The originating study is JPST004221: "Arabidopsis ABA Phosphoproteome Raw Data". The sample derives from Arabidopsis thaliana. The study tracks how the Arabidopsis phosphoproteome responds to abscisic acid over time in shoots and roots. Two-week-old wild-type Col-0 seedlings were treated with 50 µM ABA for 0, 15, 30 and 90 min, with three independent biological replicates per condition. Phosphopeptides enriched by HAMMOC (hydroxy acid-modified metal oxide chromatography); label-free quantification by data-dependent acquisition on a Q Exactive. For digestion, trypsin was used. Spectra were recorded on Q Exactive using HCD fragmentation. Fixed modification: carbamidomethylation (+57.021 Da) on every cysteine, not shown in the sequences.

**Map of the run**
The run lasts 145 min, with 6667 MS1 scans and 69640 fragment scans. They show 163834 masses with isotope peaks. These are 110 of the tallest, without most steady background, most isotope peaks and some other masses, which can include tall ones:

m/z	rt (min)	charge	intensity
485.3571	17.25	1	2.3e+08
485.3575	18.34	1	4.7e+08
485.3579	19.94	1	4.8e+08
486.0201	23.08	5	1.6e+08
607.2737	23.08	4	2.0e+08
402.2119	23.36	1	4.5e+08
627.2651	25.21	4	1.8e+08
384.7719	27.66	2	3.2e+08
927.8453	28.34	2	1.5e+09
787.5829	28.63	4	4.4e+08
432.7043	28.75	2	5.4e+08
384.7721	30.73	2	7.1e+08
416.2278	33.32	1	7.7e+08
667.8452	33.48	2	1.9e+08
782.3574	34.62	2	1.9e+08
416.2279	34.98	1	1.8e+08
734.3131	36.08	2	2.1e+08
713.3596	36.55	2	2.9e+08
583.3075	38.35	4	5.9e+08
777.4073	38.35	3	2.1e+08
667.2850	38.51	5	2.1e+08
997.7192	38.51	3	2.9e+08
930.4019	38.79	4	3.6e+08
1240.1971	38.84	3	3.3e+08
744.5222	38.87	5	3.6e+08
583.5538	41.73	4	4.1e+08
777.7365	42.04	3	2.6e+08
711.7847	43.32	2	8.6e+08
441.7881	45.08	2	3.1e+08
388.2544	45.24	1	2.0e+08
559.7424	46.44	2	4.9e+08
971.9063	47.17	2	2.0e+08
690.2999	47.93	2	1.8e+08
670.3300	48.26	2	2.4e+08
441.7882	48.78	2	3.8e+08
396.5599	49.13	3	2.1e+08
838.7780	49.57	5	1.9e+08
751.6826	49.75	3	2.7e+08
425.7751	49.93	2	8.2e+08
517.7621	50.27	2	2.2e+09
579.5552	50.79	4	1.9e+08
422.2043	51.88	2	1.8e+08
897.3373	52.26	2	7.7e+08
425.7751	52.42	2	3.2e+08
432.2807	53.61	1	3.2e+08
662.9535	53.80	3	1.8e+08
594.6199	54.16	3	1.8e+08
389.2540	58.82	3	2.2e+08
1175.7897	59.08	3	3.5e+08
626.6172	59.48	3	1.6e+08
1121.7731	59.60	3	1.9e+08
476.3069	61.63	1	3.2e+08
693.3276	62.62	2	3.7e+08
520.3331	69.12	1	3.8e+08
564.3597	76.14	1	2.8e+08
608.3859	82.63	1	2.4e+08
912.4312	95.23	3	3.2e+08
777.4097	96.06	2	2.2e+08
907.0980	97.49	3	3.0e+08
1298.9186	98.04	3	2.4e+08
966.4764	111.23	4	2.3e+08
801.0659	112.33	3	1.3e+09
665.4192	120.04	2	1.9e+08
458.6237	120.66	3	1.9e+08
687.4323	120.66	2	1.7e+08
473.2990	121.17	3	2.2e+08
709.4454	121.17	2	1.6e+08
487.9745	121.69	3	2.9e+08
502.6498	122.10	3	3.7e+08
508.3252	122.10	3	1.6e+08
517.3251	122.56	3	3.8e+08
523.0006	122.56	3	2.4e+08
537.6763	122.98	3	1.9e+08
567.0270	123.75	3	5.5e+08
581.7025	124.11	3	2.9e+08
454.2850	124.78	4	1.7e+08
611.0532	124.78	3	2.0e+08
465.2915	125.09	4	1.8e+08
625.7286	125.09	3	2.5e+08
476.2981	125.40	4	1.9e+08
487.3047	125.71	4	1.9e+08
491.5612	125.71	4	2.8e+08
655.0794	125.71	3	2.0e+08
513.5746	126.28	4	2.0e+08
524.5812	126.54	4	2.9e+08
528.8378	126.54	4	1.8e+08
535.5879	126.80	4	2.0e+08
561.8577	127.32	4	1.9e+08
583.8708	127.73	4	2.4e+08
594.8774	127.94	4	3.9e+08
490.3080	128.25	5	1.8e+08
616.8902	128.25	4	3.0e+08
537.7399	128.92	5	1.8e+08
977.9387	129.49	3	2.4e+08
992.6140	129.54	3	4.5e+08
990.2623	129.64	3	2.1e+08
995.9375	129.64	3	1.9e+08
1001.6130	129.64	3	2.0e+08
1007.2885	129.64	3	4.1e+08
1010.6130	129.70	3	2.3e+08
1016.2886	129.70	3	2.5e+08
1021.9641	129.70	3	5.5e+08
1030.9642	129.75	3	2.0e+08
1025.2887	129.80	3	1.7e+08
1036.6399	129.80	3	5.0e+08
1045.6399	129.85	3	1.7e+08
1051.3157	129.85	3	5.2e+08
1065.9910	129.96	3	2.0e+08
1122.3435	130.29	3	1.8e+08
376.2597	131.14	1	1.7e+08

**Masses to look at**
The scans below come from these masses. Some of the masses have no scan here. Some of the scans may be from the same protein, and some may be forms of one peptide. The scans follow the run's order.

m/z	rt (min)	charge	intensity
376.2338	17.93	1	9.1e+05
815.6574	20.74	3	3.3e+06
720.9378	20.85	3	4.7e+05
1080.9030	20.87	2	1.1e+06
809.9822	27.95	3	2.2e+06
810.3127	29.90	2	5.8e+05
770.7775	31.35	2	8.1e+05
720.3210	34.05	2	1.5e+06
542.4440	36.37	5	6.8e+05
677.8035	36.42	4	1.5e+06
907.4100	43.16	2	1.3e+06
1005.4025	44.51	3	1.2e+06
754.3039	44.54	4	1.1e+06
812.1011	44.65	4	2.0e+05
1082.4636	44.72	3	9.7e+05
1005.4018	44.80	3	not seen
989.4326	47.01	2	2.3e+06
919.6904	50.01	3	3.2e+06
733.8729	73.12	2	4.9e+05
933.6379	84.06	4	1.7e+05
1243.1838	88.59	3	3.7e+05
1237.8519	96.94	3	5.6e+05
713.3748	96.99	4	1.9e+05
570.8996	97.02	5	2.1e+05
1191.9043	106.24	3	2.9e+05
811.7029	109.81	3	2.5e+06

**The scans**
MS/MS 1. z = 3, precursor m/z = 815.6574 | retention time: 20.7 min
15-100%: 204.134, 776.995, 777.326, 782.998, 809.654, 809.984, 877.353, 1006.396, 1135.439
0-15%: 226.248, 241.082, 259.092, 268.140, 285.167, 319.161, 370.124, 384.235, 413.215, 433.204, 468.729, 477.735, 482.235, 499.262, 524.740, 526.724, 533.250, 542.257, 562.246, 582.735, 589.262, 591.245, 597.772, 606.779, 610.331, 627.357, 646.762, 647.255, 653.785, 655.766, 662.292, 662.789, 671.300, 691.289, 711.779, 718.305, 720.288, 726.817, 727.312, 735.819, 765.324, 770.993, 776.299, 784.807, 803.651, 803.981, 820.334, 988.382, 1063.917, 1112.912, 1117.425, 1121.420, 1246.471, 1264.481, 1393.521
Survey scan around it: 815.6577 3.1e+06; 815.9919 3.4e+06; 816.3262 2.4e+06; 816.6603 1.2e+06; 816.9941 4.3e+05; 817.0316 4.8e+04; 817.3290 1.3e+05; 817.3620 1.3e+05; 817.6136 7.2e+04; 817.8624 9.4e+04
Marked peaks:
  204.134 y2
  319.161 y3
  433.204 y4
  562.246 y5
  691.289 y6
  820.334 y7
  877.353 y8
  1006.396 y9
  1135.439 y10
  1264.481 y11
  1393.521 y12
  285.167 b2
  384.235 b3
  499.262 b4
  627.357 b5
  526.724 b8^2
  591.245 b9^2
  655.766 b10^2
  720.288 b11^2
  784.807 b12^2
  1121.420 b18^2
  988.382 y9-H2O
  1117.425 y10-H2O
  1246.471 y11-H2O
  268.140 b2-NH3
  482.235 b4-NH3
  610.331 b5-NH3
  777.326 b6-NH3
  413.215 b7-H3PO4^2
  477.735 b8-H3PO4^2
  542.257 b9-H3PO4^2
  582.735 b9-NH3^2
  606.779 b10-H3PO4^2
  646.762 b10-H2O^2
  647.255 b10-NH3^2
  671.300 b11-H3PO4^2
  711.779 b11-NH3^2
  735.819 b12-H3PO4^2
  776.299 b12-NH3^2
  1112.912 b18-NH3^2
  782.998 prec-H3PO4^3
  809.654 prec-H2O^3
  809.984 prec-NH3^3
  241.082 internal EE-H2O
  259.092 internal EE
Sequence: QRVDKS(ph)EEEEEEGEEENDGK - confident
Protein: Probable ATP-dependent DNA helicase CHR12 (CHR12, F4J9M5)

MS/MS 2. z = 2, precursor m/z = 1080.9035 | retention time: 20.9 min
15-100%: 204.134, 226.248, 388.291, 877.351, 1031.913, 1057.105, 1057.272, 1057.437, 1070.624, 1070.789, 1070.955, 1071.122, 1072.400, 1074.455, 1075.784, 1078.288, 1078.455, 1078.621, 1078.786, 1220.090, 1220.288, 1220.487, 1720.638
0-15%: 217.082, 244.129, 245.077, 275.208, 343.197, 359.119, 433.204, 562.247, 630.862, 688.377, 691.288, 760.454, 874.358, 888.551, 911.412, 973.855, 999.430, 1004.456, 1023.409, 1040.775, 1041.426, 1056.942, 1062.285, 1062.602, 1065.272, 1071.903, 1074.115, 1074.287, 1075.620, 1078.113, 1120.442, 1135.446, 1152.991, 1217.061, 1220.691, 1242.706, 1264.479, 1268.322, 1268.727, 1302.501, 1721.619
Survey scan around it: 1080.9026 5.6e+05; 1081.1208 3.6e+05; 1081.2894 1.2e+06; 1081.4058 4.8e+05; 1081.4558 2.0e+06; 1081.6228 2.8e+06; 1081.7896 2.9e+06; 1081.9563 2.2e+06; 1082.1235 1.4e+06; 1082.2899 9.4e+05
Relative to scan 1, the neutral mass is about 284.16 Da lighter. Shared peaks include that scan's y2, y4, y5, y6, y8, y10 and y11. Moved by the same mass: scan 1's b5 to 343.197 (b3 here).
Marked peaks:
  204.134 y2
  433.204 y4
  562.247 y5
  691.288 y6
  877.351 y8
  1135.446 y10
  1264.479 y11
  973.855 y16^2
  343.197 b3
  1720.638 y15-H3PO4
  1057.437 b9-H3PO4
  1031.913 prec-H3PO4^2
  1071.903 prec-H2O^2
  359.119 internal END
  1072.400 prec-H2O^2 isotope
Sequence: VDKS(ph)EEEEEEGEEENDGK - confident
Protein: Probable ATP-dependent DNA helicase CHR12 (CHR12, F4J9M5)

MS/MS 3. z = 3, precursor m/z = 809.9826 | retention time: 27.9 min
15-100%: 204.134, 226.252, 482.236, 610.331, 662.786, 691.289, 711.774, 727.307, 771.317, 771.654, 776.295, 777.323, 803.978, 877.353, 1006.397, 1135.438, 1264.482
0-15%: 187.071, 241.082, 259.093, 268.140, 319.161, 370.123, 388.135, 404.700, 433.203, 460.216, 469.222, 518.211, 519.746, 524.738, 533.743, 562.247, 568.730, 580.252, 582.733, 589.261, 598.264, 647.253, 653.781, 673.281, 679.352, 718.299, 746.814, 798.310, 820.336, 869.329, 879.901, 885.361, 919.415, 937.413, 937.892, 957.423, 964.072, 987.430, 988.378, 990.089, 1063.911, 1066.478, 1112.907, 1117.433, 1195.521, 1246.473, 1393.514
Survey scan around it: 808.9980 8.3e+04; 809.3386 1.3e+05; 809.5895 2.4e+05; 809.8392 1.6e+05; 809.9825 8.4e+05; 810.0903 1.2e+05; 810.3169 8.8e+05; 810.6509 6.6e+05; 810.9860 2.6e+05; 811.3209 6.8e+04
Against scan 1, the neutral mass is about 17.02 Da lighter. Shared peaks include scan 1's y5, y6, y7, y8, y9, y10, y11 and y12. Shifted by that mass, divided by the ion's charge: scan 1's b2 to 268.140, b4 to 482.236, b5 to 610.331, b8^2 to 518.211, b9^2 to 582.733.
Marked peaks:
  204.134 y2
  319.161 y3
  433.203 y4
  562.247 y5
  691.289 y6
  820.336 y7
  877.353 y8
  1006.397 y9
  1135.438 y10
  1264.482 y11
  1393.514 y12
  268.140 b2
  482.236 b4
  610.331 b5
  777.323 b6
  518.211 b8^2
  582.733 b9^2
  647.253 b10^2
  711.774 b11^2
  776.295 b12^2
  869.329 b14^2
  1112.907 b18^2
  673.281 y6-H2O
  988.378 y9-H2O
  1117.433 y10-H2O
  1246.473 y11-H2O
  679.352 b6-H3PO4
  404.700 b7-H3PO4^2
  469.222 b8-H3PO4^2
  1066.478 b9-H3PO4
  533.743 b9-H3PO4^2
  1195.521 b10-H3PO4
  598.264 b10-H3PO4^2
  662.786 b11-H3PO4^2
  727.307 b12-H3PO4^2
  1063.911 b18-H3PO4^2
  803.978 prec-H2O^3
  187.071 internal EG
  241.082 internal EE-H2O
  259.093 internal EE
  370.123 internal EEE-H2O
  388.135 internal EEE
Sequence: (pyro)-QRVDKS(ph)EEEEEEGEEENDGK - confident
Protein: Probable ATP-dependent DNA helicase CHR12 (CHR12, F4J9M5)

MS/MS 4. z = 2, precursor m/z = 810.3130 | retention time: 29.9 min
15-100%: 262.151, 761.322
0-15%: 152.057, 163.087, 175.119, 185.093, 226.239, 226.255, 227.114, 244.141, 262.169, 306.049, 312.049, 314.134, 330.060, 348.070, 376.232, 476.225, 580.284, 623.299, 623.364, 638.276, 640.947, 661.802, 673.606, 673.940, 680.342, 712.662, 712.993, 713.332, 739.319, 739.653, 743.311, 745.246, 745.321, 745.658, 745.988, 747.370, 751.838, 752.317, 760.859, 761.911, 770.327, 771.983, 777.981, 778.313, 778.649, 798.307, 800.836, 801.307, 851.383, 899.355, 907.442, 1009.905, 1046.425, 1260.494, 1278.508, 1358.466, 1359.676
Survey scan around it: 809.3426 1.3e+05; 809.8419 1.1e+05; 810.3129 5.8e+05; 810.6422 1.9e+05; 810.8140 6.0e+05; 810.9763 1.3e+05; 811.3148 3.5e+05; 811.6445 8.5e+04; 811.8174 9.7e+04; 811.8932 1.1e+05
Marked peaks:
  175.119 y1
  262.151 y2
  638.276 y6
  798.307 y7
  899.355 y8
  1046.425 y9
  244.141 b2
  1358.466 b11
  1278.508 y11-H3PO4
  227.114 b2-NH3
  476.225 b4-H3PO4
  623.299 b5-H3PO4
  1260.494 b11-H3PO4
  761.322 prec-H3PO4^2
  801.307 prec-H2O^2
Sequence: SRYS(ph)FTCSSSDSR - fairly confident
Protein: Probable ATP-dependent DNA helicase CHR12 (CHR12, F4J9M5)

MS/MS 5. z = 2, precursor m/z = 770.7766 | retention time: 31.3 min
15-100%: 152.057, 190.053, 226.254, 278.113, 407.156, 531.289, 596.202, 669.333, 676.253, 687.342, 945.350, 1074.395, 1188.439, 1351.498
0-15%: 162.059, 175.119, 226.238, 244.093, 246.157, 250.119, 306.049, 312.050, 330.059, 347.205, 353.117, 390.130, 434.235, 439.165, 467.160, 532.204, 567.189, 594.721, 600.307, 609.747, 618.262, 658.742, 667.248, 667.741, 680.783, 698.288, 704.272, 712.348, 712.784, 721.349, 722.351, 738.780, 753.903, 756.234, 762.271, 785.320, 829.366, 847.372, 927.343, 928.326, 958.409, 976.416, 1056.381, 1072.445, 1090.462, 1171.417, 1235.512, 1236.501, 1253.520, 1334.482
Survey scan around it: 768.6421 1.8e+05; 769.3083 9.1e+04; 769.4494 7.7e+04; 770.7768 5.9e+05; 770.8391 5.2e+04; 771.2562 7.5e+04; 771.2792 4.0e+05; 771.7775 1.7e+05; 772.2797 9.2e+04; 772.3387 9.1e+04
Marked peaks:
  175.119 y1
  246.157 y2
  347.205 y3
  434.235 y4
  531.289 y5
  698.288 y6
  785.320 y7
  945.350 y8
  1074.395 y9
  1188.439 y10
  594.721 y10^2
  1351.498 y11
  676.253 y11^2
  190.053 b1
  353.117 b2
  467.160 b3
  596.202 b4
  756.234 b5
  600.307 y6-H3PO4
  687.342 y7-H3PO4
  847.372 y8-H3PO4
  927.343 y8-H2O
  928.326 y8-NH3
  976.416 y9-H3PO4
  1056.381 y9-H2O
  1090.462 y10-H3PO4
  1171.417 y10-NH3
  1253.520 y11-H3PO4
  1334.482 y11-NH3
  667.248 y11-H2O^2
  667.741 y11-NH3^2
  532.204 b4-CH4SO
  162.059 a1
  439.165 a3
  738.780 prec-CH4SO^2
  762.271 prec-NH3^2
  244.093 internal NE
  250.119 internal YN-CO
  278.113 internal YN
  407.156 internal YNE
  567.189 internal YNEC
Sequence: (ac)-M(ox)YNECSS(ph)PSTAR - confident
Protein: Uncharacterized protein (C24_LOCUS21793, A0A5S9Y360)

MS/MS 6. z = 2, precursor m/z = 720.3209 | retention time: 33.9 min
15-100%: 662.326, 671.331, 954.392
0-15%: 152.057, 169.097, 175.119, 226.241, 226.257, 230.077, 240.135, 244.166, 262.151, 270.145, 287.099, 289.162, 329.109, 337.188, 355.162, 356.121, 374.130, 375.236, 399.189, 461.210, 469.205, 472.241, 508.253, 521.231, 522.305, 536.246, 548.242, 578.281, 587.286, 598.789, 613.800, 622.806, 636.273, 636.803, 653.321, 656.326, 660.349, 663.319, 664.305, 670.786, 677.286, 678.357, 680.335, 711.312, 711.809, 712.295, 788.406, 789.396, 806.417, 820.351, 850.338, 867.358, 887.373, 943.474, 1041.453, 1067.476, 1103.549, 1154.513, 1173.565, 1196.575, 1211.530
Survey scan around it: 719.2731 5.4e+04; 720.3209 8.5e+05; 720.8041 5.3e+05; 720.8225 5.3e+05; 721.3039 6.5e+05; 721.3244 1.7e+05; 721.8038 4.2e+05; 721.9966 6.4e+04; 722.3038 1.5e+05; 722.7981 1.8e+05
Marked peaks:
  175.119 y1
  262.151 y2
  375.236 y3
  522.305 y4
  1041.453 y8
  521.231 y8^2
  636.273 y10^2
  169.097 b2
  270.145 b3
  399.189 b4
  536.246 b5
  664.305 b6
  678.357 y6-H3PO4
  806.417 y7-H3PO4
  887.373 y7-NH3
  943.474 y8-H3PO4
  472.241 y8-H3PO4^2
  1173.565 y10-H3PO4
  587.286 y10-H3PO4^2
  622.806 y11-H3PO4^2
  508.253 a5
  671.331 prec-H3PO4^2
  711.312 prec-H2O^2
  711.809 prec-NH3^2
Sequence: PATEHQSS(ph)FLSR - tentative / PATEHQS(ph)SFLSR - tentative
Too few site-determining ions to place the modification firmly.
Protein: Uncharacterized protein (At4g11300, A0A178V1D1)

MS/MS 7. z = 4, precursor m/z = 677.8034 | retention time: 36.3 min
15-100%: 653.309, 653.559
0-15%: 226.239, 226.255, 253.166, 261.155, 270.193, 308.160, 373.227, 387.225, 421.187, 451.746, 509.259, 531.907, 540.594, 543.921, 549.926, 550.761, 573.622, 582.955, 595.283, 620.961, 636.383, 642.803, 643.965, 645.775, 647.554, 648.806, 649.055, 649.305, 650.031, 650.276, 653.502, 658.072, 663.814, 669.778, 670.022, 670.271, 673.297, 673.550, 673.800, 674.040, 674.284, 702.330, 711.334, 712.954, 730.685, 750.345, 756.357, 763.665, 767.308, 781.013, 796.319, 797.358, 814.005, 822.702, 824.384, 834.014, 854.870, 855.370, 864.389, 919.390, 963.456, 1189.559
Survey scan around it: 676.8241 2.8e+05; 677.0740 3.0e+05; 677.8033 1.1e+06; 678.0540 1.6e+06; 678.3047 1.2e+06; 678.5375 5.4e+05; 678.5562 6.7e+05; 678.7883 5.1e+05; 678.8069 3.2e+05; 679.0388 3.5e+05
Marked peaks:
  261.155 y2
  421.187 y3
  750.345 y6
  864.389 y7
  963.456 y8
  550.761 y9^2
  642.803 y11^2
  711.334 y12^2
  797.358 y14^2
  531.907 y14^3
  854.870 y15^2
  919.390 y16^2
  270.193 b2
  702.330 y12-H2O^2
  253.166 b2-NH3
  636.383 b6-H3PO4
  387.225 b7-H3PO4^2
  451.746 b8-H3PO4^2
  509.259 b9-H3PO4^2
  1189.559 b11-H3PO4
  595.283 b11-H3PO4^2
  663.814 b12-H3PO4^2
  824.384 b15-H3PO4^2
  653.309 prec-H3PO4^4
  673.297 prec-H2O^4
  673.550 prec-NH3^4
  653.559 prec-H3PO4^4 isotope
  673.800 prec-NH3^4 isotope
  855.370 y15^2 isotope
Sequence: IRPS(ph)LSHEDGDHPSHVNSLECNK - tentative / IRPSLS(ph)HEDGDHPSHVNSLECNK - tentative
Too few site-determining ions to place the modification firmly.
Protein: F16F4.11 protein (At1g21200, Q9LMN5)

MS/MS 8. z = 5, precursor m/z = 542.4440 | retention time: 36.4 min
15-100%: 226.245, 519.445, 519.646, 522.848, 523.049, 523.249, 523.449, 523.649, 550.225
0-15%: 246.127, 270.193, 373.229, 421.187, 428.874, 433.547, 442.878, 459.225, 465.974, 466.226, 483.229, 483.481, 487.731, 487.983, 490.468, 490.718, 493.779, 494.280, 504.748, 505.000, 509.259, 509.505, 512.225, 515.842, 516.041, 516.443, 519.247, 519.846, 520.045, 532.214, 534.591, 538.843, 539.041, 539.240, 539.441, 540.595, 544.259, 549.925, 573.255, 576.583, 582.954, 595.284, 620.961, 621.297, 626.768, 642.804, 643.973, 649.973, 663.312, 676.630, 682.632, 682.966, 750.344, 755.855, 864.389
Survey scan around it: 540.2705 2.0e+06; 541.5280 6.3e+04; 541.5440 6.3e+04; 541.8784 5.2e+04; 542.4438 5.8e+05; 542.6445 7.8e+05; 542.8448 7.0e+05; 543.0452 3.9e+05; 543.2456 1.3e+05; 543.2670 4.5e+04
Marked peaks:
  421.187 y3
  550.225 y4
  663.312 y5
  750.344 y6
  864.389 y7
  642.804 y11^2
  428.874 y11^3
  270.193 b2
  682.632 b18^3
  532.214 y4-H2O
  509.259 b9-H3PO4^2
  595.284 b11-H3PO4^2
  755.855 b14-H3PO4^2
  522.848 prec-H3PO4^5
  538.843 prec-H2O^5
  539.041 prec-NH3^5
  523.049 prec-H3PO4^5 isotope
  523.249 prec-H3PO4^5 2nd isotope
  523.449 prec-H3PO4^5 3rd isotope
  539.240 prec-NH3^5 isotope
  539.441 prec-NH3^5 2nd isotope
  682.966 b18^3 isotope
Sequence: IRPS(ph)LSHEDGDHPSHVNSLECNK - tentative / IRPSLS(ph)HEDGDHPSHVNSLECNK - tentative
Too few site-determining ions to place the modification firmly.
Protein: F16F4.11 protein (At1g21200, Q9LMN5)

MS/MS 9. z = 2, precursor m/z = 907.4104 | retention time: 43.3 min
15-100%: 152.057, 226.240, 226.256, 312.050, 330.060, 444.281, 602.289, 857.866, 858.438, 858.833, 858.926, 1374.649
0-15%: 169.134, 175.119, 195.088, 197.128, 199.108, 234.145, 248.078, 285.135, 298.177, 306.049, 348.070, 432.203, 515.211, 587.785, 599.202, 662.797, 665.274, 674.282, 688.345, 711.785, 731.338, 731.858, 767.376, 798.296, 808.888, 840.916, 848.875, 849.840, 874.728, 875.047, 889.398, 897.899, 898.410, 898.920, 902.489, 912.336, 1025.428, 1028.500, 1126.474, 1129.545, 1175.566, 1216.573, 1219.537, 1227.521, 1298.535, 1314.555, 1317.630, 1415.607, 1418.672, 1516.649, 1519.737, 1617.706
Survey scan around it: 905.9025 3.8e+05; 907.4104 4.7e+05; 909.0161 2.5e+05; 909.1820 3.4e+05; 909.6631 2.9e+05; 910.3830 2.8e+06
Marked peaks:
  175.119 y1
  432.203 y3
  599.202 y4
  798.296 y6
  912.336 y7
  1025.428 y8
  1126.474 y9
  1227.521 y10
  1314.555 y11
  1415.607 y12
  1516.649 y13
  1617.706 y14
  197.128 b2
  298.177 b3
  688.345 b7
  902.489 b9
  1028.500 y9-H3PO4
  1129.545 y10-H3PO4
  1216.573 y11-H3PO4
  1317.630 y12-H3PO4
  1418.672 y13-H3PO4
  1519.737 y14-H3PO4
  808.888 y15-H3PO4^2
  848.875 y15-H2O^2
  169.134 a2
  898.410 prec-H2O^2
  898.920 prec-H2O^2 isotope
Sequence: VPTTTSTTINAQS(ph)PCR - confident
Protein: Probable disease resistance RPP8-like protein 2 (RPP8L2, P0C8S1)

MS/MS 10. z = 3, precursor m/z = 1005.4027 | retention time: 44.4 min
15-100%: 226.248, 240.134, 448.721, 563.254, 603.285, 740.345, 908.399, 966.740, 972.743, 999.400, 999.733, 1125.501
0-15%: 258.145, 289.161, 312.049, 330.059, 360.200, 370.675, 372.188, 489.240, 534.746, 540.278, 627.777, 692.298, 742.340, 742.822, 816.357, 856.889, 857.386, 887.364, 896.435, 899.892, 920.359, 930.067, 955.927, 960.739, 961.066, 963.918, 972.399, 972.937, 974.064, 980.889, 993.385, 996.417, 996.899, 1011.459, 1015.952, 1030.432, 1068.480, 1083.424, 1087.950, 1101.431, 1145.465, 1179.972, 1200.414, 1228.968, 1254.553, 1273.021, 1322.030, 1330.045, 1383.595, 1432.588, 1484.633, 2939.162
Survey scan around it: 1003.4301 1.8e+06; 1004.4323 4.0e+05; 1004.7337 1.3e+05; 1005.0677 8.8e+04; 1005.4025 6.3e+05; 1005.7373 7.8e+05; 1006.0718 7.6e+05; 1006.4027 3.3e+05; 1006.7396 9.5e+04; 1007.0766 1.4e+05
Marked peaks:
  289.161 y2
  360.200 y3
  489.240 y4
  603.285 y5
  740.345 y6
  370.675 y6^2
  896.435 y8
  448.721 y8^2
  1011.459 y9
  1068.480 y10
  534.746 y10^2
  1125.501 y11
  563.254 y11^2
  1254.553 y12
  627.777 y12^2
  1383.595 y13
  692.298 y13^2
  1484.633 y14
  742.822 y14^2
  816.357 y15^2
  908.399 y17^2
  1030.432 y19^2
  1087.950 y20^2
  1145.465 y21^2
  1228.968 y22^2
  258.145 b2
  372.188 b3
  899.892 y17-NH3^2
  963.918 y18-H2O^2
  1179.972 y22-H3PO4^2
  1273.021 y24-H3PO4^2
  1330.045 y25-H3PO4^2
  240.134 b2-H2O
  540.278 b5-H2O
  742.340 b7-H3PO4
  972.399 b9-H3PO4
  1101.431 b10-H3PO4
  1432.588 b13-H3PO4
  972.743 prec-H3PO4^3
  999.400 prec-H2O^3
  999.733 prec-NH3^3
Sequence: EKNSVS(ph)DDDEPSFTEEGGDGVHNEANR - confident
Protein: F16F4.11 protein (At1g21200, Q9LMN5)

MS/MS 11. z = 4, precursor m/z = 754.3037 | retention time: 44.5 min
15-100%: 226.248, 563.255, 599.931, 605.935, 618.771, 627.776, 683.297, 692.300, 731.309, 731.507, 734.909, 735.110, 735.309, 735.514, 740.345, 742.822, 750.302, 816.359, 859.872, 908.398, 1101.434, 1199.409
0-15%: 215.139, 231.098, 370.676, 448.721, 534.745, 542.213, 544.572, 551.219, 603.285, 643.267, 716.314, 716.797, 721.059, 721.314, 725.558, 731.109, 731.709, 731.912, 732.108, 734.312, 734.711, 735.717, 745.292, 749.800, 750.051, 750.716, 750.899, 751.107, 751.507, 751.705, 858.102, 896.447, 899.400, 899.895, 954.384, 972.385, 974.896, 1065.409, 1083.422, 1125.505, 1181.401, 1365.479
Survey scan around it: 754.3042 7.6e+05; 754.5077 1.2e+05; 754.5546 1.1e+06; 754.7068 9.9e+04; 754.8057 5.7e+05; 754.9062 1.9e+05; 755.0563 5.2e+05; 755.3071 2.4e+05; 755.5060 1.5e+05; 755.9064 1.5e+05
The same neutral mass as scan 10, at another charge and at about the same time. A modification may sit on another residue here, which would move the fragments between the two sites. The peaks in common include that scan's y10^2, y11, y11^2, y12^2, y13^2, y14^2, y15^2 and y17^2.
Marked peaks:
  603.285 y5
  740.345 y6
  370.676 y6^2
  448.721 y8^2
  534.745 y10^2
  1125.505 y11
  563.255 y11^2
  627.776 y12^2
  692.300 y13^2
  742.822 y14^2
  816.359 y15^2
  544.572 y15^3
  859.872 y16^2
  908.398 y17^2
  605.935 y17^3
  1199.409 b10
  618.771 y12-H2O^2
  683.297 y13-H2O^2
  734.312 y14-NH3^2
  899.400 y17-H2O^2
  972.385 b9-H3PO4
  1101.434 b10-H3PO4
  1181.401 b10-H2O
  551.219 b10-H3PO4^2
  1365.479 b12-H2O
  643.267 b12-H3PO4^2
  716.797 b13-H3PO4^2
  749.800 prec-H2O^4
  750.051 prec-NH3^4
  231.098 internal TE
  750.302 prec-NH3^4 isotope
  899.895 y17-H2O^2 isotope
Sequence: EKNS(ph)VSDDDEPSFTEEGGDGVHNEANR - tentative / EKNSVS(ph)DDDEPSFTEEGGDGVHNEANR - doubtful
Too few site-determining ions to place the modification firmly.
Protein: F16F4.11 protein (At1g21200, Q9LMN5)

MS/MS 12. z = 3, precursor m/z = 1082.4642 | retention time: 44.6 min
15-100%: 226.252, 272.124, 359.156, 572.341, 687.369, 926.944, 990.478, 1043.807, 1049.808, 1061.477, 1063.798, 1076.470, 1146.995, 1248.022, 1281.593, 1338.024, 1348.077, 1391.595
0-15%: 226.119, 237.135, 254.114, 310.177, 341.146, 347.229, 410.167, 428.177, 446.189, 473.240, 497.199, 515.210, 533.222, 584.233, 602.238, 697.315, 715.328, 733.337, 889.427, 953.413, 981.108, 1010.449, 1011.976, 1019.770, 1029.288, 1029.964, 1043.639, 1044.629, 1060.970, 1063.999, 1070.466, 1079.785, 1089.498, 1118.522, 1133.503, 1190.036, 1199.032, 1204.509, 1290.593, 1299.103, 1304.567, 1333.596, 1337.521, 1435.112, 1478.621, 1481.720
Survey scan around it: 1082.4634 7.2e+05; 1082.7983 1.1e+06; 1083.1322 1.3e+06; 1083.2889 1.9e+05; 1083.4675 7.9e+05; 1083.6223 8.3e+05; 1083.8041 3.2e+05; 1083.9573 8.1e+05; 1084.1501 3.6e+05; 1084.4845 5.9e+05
Marked peaks:
  347.229 y3
  572.341 y5
  687.369 y6
  889.427 y8
  990.478 y9
  1118.522 y10
  1281.593 y11
  1481.720 y13
  926.944 y16^2
  1010.449 y17^2
  1060.970 y18^2
  1146.995 y20^2
  1204.509 y21^2
  1248.022 y22^2
  1304.567 y23^2
  1348.077 y24^2
  1391.595 y25^2
  1435.112 y26^2
  1478.621 y27^2
  1019.770 y28^3
  953.413 b10
  1337.521 b25^2
  1011.976 y18-H3PO4^2
  1199.032 y22-H3PO4^2
  1299.103 y24-H3PO4^2
  272.124 b3-H2O
  359.156 b4-H2O
  446.189 b5-H2O
  533.222 b6-H2O
  733.337 b8-H2O
  1049.808 prec-H3PO4^3
  1076.470 prec-H2O^3
  226.119 internal PQ
  341.146 internal DPQ
  1061.477 y18^2 isotope
  1338.024 b25^2 isotope
Sequence: STTSSSSLSDGDTS(ph)PHHTVYQTSDDPQTVK - fairly confident
Protein: Uncharacterized protein At3g50350 (At3g50350, Q67XU8)

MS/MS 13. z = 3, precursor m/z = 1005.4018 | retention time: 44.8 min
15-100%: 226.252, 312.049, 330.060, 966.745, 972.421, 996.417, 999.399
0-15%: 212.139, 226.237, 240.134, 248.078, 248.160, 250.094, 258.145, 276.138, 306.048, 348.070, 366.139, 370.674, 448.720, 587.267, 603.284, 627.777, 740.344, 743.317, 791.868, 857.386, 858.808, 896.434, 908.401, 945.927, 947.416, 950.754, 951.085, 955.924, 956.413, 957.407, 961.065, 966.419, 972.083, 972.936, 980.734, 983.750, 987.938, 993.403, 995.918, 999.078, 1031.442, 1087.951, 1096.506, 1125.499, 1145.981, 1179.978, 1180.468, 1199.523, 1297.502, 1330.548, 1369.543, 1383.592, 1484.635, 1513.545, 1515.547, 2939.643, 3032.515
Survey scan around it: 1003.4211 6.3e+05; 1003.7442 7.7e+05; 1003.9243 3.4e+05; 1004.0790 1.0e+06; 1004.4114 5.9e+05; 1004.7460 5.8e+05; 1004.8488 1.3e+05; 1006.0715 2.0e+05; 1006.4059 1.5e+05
The same precursor as scan 10 and at about the same time. Shared peaks include scan 10's y8, y8^2, y11, y12^2, y13, y14, y17^2 and y20^2.
Marked peaks:
  603.284 y5
  740.344 y6
  370.674 y6^2
  896.434 y8
  448.720 y8^2
  1125.499 y11
  627.777 y12^2
  1383.592 y13
  1484.635 y14
  908.401 y17^2
  1087.951 y20^2
  258.145 b2
  1179.978 y22-H3PO4^2
  240.134 b2-H2O
  1513.545 b13-NH3
  999.399 prec-H2O^3
Sequence: EKNSVS(ph)DDDEPSFTEEGGDGVHNEANR - leaning / EKNS(ph)VSDDDEPSFTEEGGDGVHNEANR - doubtful
Too few site-determining ions to place the modification firmly.
Protein: F16F4.11 protein (At1g21200, Q9LMN5)

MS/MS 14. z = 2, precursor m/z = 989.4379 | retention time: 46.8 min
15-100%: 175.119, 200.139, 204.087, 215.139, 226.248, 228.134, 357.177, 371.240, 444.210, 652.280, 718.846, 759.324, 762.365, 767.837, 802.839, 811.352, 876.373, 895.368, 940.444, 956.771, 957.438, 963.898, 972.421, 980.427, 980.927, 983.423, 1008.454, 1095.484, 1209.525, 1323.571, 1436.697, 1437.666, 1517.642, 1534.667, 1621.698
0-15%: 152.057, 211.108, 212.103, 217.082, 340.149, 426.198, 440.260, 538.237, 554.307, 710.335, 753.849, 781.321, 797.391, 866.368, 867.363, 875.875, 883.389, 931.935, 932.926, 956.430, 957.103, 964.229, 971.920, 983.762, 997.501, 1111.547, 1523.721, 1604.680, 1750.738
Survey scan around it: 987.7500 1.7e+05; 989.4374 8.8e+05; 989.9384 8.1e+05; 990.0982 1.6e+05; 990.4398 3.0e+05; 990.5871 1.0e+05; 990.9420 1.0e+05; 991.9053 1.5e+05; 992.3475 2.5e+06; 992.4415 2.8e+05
Marked peaks:
  175.119 y1
  371.240 y3
  538.237 y4
  652.280 y5
  781.321 y6
  895.368 y7
  1008.454 y8
  1095.484 y9
  1209.525 y10
  1323.571 y11
  1534.667 y13
  767.837 y13^2
  1621.698 y14
  811.352 y14^2
  1750.738 y15
  875.875 y15^2
  228.134 b2
  357.177 b3
  444.210 b4
  883.389 b8
  440.260 y4-H3PO4
  554.307 y5-H3PO4
  797.391 y7-H3PO4
  997.501 y9-H3PO4
  1111.547 y10-H3PO4
  1436.697 y13-H3PO4
  1517.642 y13-NH3
  718.846 y13-H3PO4^2
  759.324 y13-NH3^2
  1523.721 y14-H3PO4
  1604.680 y14-NH3
  762.365 y14-H3PO4^2
  802.839 y14-NH3^2
  867.363 y15-NH3^2
  211.108 b2-NH3
  340.149 b3-NH3
  426.198 b4-H2O
  866.368 b8-NH3
  200.139 a2
  940.444 prec-H3PO4^2
  980.427 prec-H2O^2
  980.927 prec-NH3^2
  212.103 internal PN
  217.082 internal ES
  876.373 y15^2 isotope
Sequence: NLESPNNNSLNENS(ph)PVR - confident
Protein: Ternary complex factor MIP1 leucine-zipper protein (AXX17_At4g42250, A0A178V368)

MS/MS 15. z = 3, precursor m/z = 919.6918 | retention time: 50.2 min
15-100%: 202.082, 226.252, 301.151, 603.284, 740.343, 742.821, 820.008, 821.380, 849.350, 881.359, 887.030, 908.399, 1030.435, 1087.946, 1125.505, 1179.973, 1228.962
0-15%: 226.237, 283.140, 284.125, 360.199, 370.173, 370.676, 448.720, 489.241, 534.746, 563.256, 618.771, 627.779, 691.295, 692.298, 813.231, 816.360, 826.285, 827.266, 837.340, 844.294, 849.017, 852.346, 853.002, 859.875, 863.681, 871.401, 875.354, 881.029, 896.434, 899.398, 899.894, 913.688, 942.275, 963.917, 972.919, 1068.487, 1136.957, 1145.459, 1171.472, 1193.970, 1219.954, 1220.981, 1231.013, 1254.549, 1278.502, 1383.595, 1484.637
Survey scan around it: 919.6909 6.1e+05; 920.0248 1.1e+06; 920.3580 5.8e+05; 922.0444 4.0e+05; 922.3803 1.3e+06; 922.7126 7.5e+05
Against scan 10, this peptide measures about 257.13 Da lighter. The peaks in common include scan 10's y14, y14^2, y15^2, y17^2, y19^2, y20^2, y21^2 and y22^2.
Marked peaks:
  360.199 y3
  489.241 y4
  603.284 y5
  740.343 y6
  370.676 y6^2
  896.434 y8
  448.720 y8^2
  1068.487 y10
  534.746 y10^2
  1125.505 y11
  563.256 y11^2
  1254.549 y12
  627.779 y12^2
  1383.595 y13
  692.298 y13^2
  1484.637 y14
  742.821 y14^2
  816.360 y15^2
  859.875 y16^2
  908.399 y17^2
  972.919 y18^2
  1030.435 y19^2
  1087.946 y20^2
  1145.459 y21^2
  1228.962 y22^2
  1278.502 y23^2
  202.082 b2
  301.151 b3
  813.231 b7
  942.275 b8
  618.771 y12-H2O^2
  899.398 y17-H2O^2
  899.894 y17-NH3^2
  963.917 y18-H2O^2
  1136.957 y21-NH3^2
  1179.973 y22-H3PO4^2
  1219.954 y22-H2O^2
  283.140 b3-H2O
  284.125 b3-NH3
  370.173 b4-H3PO4
  844.294 b8-H3PO4
  887.030 prec-H3PO4^3
  913.688 prec-H2O^3
  691.295 internal PSFTEE
Sequence: NSVS(ph)DDDEPSFTEEGGDGVHNEANR - confident
Protein: F16F4.11 protein (At1g21200, Q9LMN5)

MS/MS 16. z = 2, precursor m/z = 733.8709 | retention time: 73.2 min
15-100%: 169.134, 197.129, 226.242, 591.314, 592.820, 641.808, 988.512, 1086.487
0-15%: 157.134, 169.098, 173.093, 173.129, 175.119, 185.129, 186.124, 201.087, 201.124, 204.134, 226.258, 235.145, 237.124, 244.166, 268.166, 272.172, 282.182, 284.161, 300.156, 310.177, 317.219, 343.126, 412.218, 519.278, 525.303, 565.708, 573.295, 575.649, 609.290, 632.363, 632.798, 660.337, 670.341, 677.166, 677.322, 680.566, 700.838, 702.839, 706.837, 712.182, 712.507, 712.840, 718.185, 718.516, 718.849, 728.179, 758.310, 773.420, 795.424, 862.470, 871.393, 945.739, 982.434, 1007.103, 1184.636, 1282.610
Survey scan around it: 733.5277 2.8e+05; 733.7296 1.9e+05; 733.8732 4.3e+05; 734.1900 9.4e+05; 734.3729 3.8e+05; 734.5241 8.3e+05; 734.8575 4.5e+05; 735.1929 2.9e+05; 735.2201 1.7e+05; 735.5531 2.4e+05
Marked peaks:
  310.177 y2
  591.314 y5
  758.310 y6
  871.393 y7
  1086.487 y9
  1282.610 y11
  641.808 y11^2
  677.322 y12^2
  185.129 b2
  282.182 b3
  660.337 y6-H3PO4
  773.420 y7-H3PO4
  982.434 y8-NH3
  988.512 y9-H3PO4
  1184.636 y11-H3PO4
  592.820 y11-H3PO4^2
  632.798 y11-H2O^2
  157.134 a2
  169.098 internal AP
  169.134 internal PV-CO
  197.129 internal PV
  268.166 internal APV
  284.161 internal PVS
  412.218 internal PVSQ
  525.303 internal PVSQL
Sequence: IAPVSQLS(ph)PPSYK - confident
Protein: 2-oxoglutarate (2OG) and Fe(II)-dependent oxygenase superfamily protein (DL4195C, F4JLS2)

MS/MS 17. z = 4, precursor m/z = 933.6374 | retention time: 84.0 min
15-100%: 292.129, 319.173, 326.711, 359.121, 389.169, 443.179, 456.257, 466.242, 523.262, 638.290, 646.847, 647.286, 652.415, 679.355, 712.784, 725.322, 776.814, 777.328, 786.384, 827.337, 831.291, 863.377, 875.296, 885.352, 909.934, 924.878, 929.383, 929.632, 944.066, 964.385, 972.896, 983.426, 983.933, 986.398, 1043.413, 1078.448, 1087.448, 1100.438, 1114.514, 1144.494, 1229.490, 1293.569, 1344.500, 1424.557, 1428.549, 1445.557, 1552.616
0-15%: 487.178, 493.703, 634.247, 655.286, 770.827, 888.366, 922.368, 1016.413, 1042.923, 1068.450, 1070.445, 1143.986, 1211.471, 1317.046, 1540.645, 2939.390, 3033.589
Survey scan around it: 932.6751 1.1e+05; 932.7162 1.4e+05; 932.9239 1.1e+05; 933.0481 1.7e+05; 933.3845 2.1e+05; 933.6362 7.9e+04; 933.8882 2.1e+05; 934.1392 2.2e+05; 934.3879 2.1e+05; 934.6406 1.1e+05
Marked peaks:
  319.173 y3
  466.242 y4
  523.262 y5
  638.290 y6
  725.322 y7
  885.352 y8
  443.179 y8^2
  986.398 y9
  493.703 y9^2
  1100.438 y10
  1229.490 y11
  1344.500 y12
  1445.557 y13
  359.121 b3
  487.178 b4
  634.247 b5
  1424.557 b12
  712.784 b12^2
  1552.616 b13
  776.814 b13^2
  827.337 b14^2
  922.368 b15^2
  972.896 b16^2
  1016.413 b17^2
  1087.448 b19^2
  1143.986 b20^2
  1211.471 y11-H2O
  1428.549 y13-NH3
  1540.645 y14-H2O
  770.827 y14-H2O^2
  964.385 b16-NH3^2
  1042.923 b18-H2O^2
  1043.413 b18-NH3^2
  1078.448 b19-H2O^2
  929.383 prec-NH3^4
  292.129 internal TW(kyn)
  929.632 prec-NH3^4 isotope
  1144.494 b20^2 isotope
Sequence: DQDQFAYHM(ox)SNAQTW(kyn)TSAALTDENTCSDGFSGR - fairly confident
Protein: Ripening-related protein-like (Q8L8T0)

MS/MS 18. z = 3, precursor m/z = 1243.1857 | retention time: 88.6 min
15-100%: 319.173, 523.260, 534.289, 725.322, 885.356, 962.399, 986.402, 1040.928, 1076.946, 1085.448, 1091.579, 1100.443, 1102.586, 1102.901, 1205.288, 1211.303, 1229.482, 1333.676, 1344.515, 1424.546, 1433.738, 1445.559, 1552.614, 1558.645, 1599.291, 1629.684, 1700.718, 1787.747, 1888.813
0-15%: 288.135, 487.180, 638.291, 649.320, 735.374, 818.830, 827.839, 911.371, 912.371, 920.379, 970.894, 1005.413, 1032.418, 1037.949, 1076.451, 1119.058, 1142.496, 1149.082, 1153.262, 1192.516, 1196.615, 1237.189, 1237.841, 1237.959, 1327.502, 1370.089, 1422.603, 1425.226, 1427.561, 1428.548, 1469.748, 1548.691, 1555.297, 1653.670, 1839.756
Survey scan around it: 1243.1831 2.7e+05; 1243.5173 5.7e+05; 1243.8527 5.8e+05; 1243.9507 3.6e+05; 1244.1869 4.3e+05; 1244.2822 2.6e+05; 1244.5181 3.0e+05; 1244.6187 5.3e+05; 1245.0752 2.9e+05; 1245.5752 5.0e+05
Compared with scan 17, the neutral mass is about 3.99 Da lighter. The peaks in common include that scan's y6, y7, y8, y9, y10, y11, y12 and y13. Moved by the same mass, divided by the ion's charge: scan 17's b15^2 to 920.379, b16^2 to 970.894, b19^2 to 1085.448.
Marked peaks:
  319.173 y3
  523.260 y5
  638.291 y6
  725.322 y7
  885.356 y8
  986.402 y9
  1100.443 y10
  1229.482 y11
  1344.515 y12
  1445.559 y13
  1558.645 y14
  1629.684 y15
  1700.718 y16
  1787.747 y17
  1888.813 y18
  1037.949 y19^2
  487.180 b4
  1005.413 b8
  1424.546 b12
  1552.614 b13
  1653.670 b14
  1839.756 b15
  920.379 b15^2
  970.894 b16^2
  1085.448 b19^2
  1192.516 b21^2
  1327.502 y12-NH3
  1427.561 y13-H2O
  1428.548 y13-NH3
  818.830 b14-NH3^2
  911.371 b15-H2O^2
  962.399 b16-NH3^2
  1040.928 b18-H2O^2
  1076.451 b19-H2O^2
  1076.946 b19-NH3^2
  1237.189 prec-H2O^3
  288.135 internal TW
Sequence: DQDQFAYHM(ox)SNAQTWTSAALTDENTCSDGFSGR - confident
Protein: Ripening-related protein-like (Q8L8T0)

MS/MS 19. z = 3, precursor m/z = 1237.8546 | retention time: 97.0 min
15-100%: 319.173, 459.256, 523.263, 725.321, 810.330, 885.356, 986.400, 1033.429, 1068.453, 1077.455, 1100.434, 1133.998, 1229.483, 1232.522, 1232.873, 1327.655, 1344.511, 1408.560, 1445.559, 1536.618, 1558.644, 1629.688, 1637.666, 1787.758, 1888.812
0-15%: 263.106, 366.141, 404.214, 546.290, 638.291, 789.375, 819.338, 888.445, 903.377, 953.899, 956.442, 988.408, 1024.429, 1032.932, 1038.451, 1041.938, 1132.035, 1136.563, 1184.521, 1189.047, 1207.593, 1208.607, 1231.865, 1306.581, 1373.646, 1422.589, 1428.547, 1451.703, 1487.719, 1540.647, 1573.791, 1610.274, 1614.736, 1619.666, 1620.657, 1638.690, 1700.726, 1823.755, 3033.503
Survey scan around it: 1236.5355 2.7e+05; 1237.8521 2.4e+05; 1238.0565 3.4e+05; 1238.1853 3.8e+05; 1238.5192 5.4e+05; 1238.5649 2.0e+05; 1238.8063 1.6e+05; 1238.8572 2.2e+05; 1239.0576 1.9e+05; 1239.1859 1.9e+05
Relative to scan 18, this peptide measures about 15.99 Da lighter. The peaks in common include scan 18's y11, y12, y13, y14, y15, y16, y17 and y18. Moved by the same mass, divided by the ion's charge: scan 18's b12 to 1408.560, b13 to 1536.618, b14 to 1637.666, b15 to 1823.755, b19^2 to 1077.455.
Marked peaks:
  319.173 y3
  523.263 y5
  638.291 y6
  725.321 y7
  885.356 y8
  986.400 y9
  1100.434 y10
  1229.483 y11
  1344.511 y12
  1445.559 y13
  1558.644 y14
  1629.688 y15
  1700.726 y16
  1787.758 y17
  1888.812 y18
  1422.589 y26^2
  1408.560 b12
  1536.618 b13
  1637.666 b14
  819.338 b14^2
  1823.755 b15
  1041.938 b18^2
  1077.455 b19^2
  1133.998 b20^2
  1184.521 b21^2
  1428.547 y13-NH3
  1540.647 y14-H2O
  1619.666 b14-H2O
  1620.657 b14-NH3
  810.330 b14-H2O^2
  903.377 b15-H2O^2
  953.899 b16-H2O^2
  1032.932 b18-H2O^2
  1033.429 b18-NH3^2
  1068.453 b19-H2O^2
Sequence: DQDQFAYHMSNAQTWTSAALTDENTCSDGFSGR - confident
Protein: Ripening-related protein-like (Q8L8T0)

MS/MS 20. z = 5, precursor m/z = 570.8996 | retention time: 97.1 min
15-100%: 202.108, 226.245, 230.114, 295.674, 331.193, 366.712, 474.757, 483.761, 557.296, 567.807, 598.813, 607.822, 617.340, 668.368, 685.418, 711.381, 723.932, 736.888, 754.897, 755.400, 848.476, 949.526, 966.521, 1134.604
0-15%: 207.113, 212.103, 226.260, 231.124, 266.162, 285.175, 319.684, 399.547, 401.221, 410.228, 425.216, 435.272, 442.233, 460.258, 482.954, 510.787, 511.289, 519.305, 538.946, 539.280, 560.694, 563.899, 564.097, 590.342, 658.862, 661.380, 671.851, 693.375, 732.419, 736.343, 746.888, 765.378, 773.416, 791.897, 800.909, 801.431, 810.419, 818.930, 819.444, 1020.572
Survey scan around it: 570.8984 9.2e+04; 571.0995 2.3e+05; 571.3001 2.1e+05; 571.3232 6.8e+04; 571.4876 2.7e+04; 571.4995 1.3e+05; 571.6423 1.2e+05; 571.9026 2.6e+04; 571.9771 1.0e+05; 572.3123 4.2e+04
Marked peaks:
  435.272 y3
  685.418 y5
  848.476 y6
  949.526 y7
  1020.572 y8
  510.787 y8^2
  1134.604 y9
  567.807 y9^2
  617.340 y10^2
  711.381 y12^2
  754.897 y13^2
  818.930 y14^2
  266.162 b2
  519.305 b5
  590.342 b6
  295.674 b6^2
  661.380 b7
  331.193 b7^2
  732.419 b8
  366.712 b8^2
  819.444 b9
  410.228 b9^2
  966.521 b10
  483.761 b10^2
  557.296 b11^2
  607.822 b12^2
  671.851 b13^2
  658.862 y11-H2O^2
  810.419 y14-NH3^2
  202.108 b4-NH3^2
  801.431 b9-H2O
  401.221 b9-H2O^2
  474.757 b10-H2O^2
  598.813 b12-H2O^2
  212.103 internal TQ-H2O
  230.114 internal TQ
  511.289 y8^2 isotope
  755.400 y13^2 isotope
Sequence: KHPGVAAASFFTQSSTVNATYIHFLR - confident
Protein: UDP-glycosyltransferase 74D1 (UGT74D1, Q9SKC5)

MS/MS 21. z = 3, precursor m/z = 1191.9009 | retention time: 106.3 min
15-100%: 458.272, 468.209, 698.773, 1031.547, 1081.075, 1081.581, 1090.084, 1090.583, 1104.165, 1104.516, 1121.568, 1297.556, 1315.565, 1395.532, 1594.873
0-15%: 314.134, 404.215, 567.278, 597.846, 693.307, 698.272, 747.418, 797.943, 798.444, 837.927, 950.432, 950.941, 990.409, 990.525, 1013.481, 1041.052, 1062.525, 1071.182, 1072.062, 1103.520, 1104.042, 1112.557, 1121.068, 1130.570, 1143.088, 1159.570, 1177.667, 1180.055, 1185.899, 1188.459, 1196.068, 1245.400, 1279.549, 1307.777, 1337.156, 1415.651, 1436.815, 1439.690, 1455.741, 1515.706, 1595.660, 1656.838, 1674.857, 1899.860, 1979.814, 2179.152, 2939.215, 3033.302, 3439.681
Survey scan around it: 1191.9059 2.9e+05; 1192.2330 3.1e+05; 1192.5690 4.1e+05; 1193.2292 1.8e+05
Marked peaks:
  693.307 y7
  1395.532 y13
  698.272 y13^2
  1595.660 y15
  1979.814 y19
  990.409 y19^2
  1297.556 y25^2
  458.272 b4
  1081.581 b10
  597.846 b11^2
  1307.777 b12
  1436.815 b13
  747.418 b14^2
  1594.873 b15
  797.943 b15^2
  2179.152 b21
  1090.084 b21^2
  1177.667 b11-NH3
  1031.547 b20-H2O^2
  1081.075 b21-H2O^2
  1185.899 prec-H2O^3
  314.134 internal PES
  698.773 y13^2 isotope
  798.444 b15^2 isotope
  1090.583 b21^2 isotope
Sequence: STLRPPSLQTLLEGTPESATVPY(ph)TSSSGADSESK - leaning
Protein: hypothetical protein (AT9943_LOCUS10370, A0A7G2EKQ1), if the peptide is right

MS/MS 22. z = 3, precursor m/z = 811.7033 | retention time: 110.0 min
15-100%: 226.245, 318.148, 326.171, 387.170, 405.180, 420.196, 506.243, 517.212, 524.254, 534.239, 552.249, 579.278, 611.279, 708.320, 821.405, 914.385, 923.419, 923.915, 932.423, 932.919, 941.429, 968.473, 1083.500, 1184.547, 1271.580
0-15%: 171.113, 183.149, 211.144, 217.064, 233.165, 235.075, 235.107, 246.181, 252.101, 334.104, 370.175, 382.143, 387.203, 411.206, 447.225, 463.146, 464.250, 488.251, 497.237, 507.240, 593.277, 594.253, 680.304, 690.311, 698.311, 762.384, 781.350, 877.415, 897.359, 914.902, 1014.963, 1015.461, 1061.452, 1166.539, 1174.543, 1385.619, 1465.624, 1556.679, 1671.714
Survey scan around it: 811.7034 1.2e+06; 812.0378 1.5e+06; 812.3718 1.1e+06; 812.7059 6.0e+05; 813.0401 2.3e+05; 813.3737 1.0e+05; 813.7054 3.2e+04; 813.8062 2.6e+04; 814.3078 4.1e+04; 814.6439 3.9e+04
Marked peaks: nothing assigned
Sequence: unassigned

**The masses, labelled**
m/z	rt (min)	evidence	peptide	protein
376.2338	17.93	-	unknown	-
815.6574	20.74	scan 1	QRVDKS(ph)EEEEEEGEEENDGK	CHR12
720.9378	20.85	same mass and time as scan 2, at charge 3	VDKS(ph)EEEEEEGEEENDGK	CHR12
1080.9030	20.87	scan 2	VDKS(ph)EEEEEEGEEENDGK	CHR12
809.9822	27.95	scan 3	(pyro)-QRVDKS(ph)EEEEEEGEEENDGK	CHR12
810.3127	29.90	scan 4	SRYS(ph)FTCSSSDSR	CHR12
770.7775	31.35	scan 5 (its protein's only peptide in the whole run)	(ac)-M(ox)YNECSS(ph)PSTAR	Uncharacterized protein (A0A5S9Y360) (rests on one peptide)
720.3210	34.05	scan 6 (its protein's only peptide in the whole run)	PATEHQSS(ph)FLSR (site uncertain)	Uncharacterized protein (A0A178V1D1) (rests on one peptide)
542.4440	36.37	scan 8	IRPS(ph)LSHEDGDHPSHVNSLECNK (site uncertain)	F16F4.11 protein (Q9LMN5)
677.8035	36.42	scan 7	IRPS(ph)LSHEDGDHPSHVNSLECNK (site uncertain)	F16F4.11 protein (Q9LMN5)
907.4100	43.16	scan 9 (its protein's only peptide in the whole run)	VPTTTSTTINAQS(ph)PCR	RPP8L2 (rests on one peptide)
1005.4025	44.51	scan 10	EKNSVS(ph)DDDEPSFTEEGGDGVHNEANR	F16F4.11 protein (Q9LMN5)
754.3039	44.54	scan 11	EKNS(ph)VSDDDEPSFTEEGGDGVHNEANR (site uncertain)	F16F4.11 protein (Q9LMN5)
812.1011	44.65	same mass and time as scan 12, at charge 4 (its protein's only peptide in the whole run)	STTSSSSLSDGDTS(ph)PHHTVYQTSDDPQTVK	Uncharacterized protein At3g50350 (Q67XU8) (rests on one peptide)
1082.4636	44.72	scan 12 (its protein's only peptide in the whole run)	STTSSSSLSDGDTS(ph)PHHTVYQTSDDPQTVK	Uncharacterized protein At3g50350 (Q67XU8) (rests on one peptide)
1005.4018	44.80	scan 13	EKNSVS(ph)DDDEPSFTEEGGDGVHNEANR (site uncertain)	F16F4.11 protein (Q9LMN5)
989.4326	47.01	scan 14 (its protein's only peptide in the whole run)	NLESPNNNSLNENS(ph)PVR	Ternary complex factor MIP1 leucine-zipper protein (A0A178V368) (rests on one peptide)
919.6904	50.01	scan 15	NSVS(ph)DDDEPSFTEEGGDGVHNEANR	F16F4.11 protein (Q9LMN5)
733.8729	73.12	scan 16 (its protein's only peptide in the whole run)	IAPVSQLS(ph)PPSYK	2-oxoglutarate (2OG) and Fe(II)-dependent oxygenase superfamily protein (F4JLS2) (rests on one peptide)
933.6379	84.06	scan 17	DQDQFAYHM(ox)SNAQTW(kyn)TSAALTDENTCSDGFSGR	Ripening-related protein-like (Q8L8T0)
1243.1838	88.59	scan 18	DQDQFAYHM(ox)SNAQTWTSAALTDENTCSDGFSGR	Ripening-related protein-like (Q8L8T0)
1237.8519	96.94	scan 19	DQDQFAYHMSNAQTWTSAALTDENTCSDGFSGR	Ripening-related protein-like (Q8L8T0)
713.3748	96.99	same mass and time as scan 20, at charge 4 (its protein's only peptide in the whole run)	KHPGVAAASFFTQSSTVNATYIHFLR	UGT74D1 (rests on one peptide)
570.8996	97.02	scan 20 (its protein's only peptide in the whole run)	KHPGVAAASFFTQSSTVNATYIHFLR	UGT74D1 (rests on one peptide)
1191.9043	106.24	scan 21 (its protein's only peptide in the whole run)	STLRPPSLQTLLEGTPESATVPY(ph)TSSSGADSESK (uncertain)	hypothetical protein (A0A7G2EKQ1), if the peptide is right (rests on one peptide)
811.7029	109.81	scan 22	unknown	-

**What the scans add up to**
- Scans 1, 2, 3 and 4: 3 peptides of Probable ATP-dependent DNA helicase CHR12 (CHR12, F4J9M5). These scans cover residues 1048-1067 and 1080-1092 of its 1102 residues.
- Scans 7, 8, 10, 11, 13 and 15: 3 peptides of F16F4.11 protein (At1g21200, Q9LMN5). These scans cover residues 81-107 and 321-343 of its 443 residues.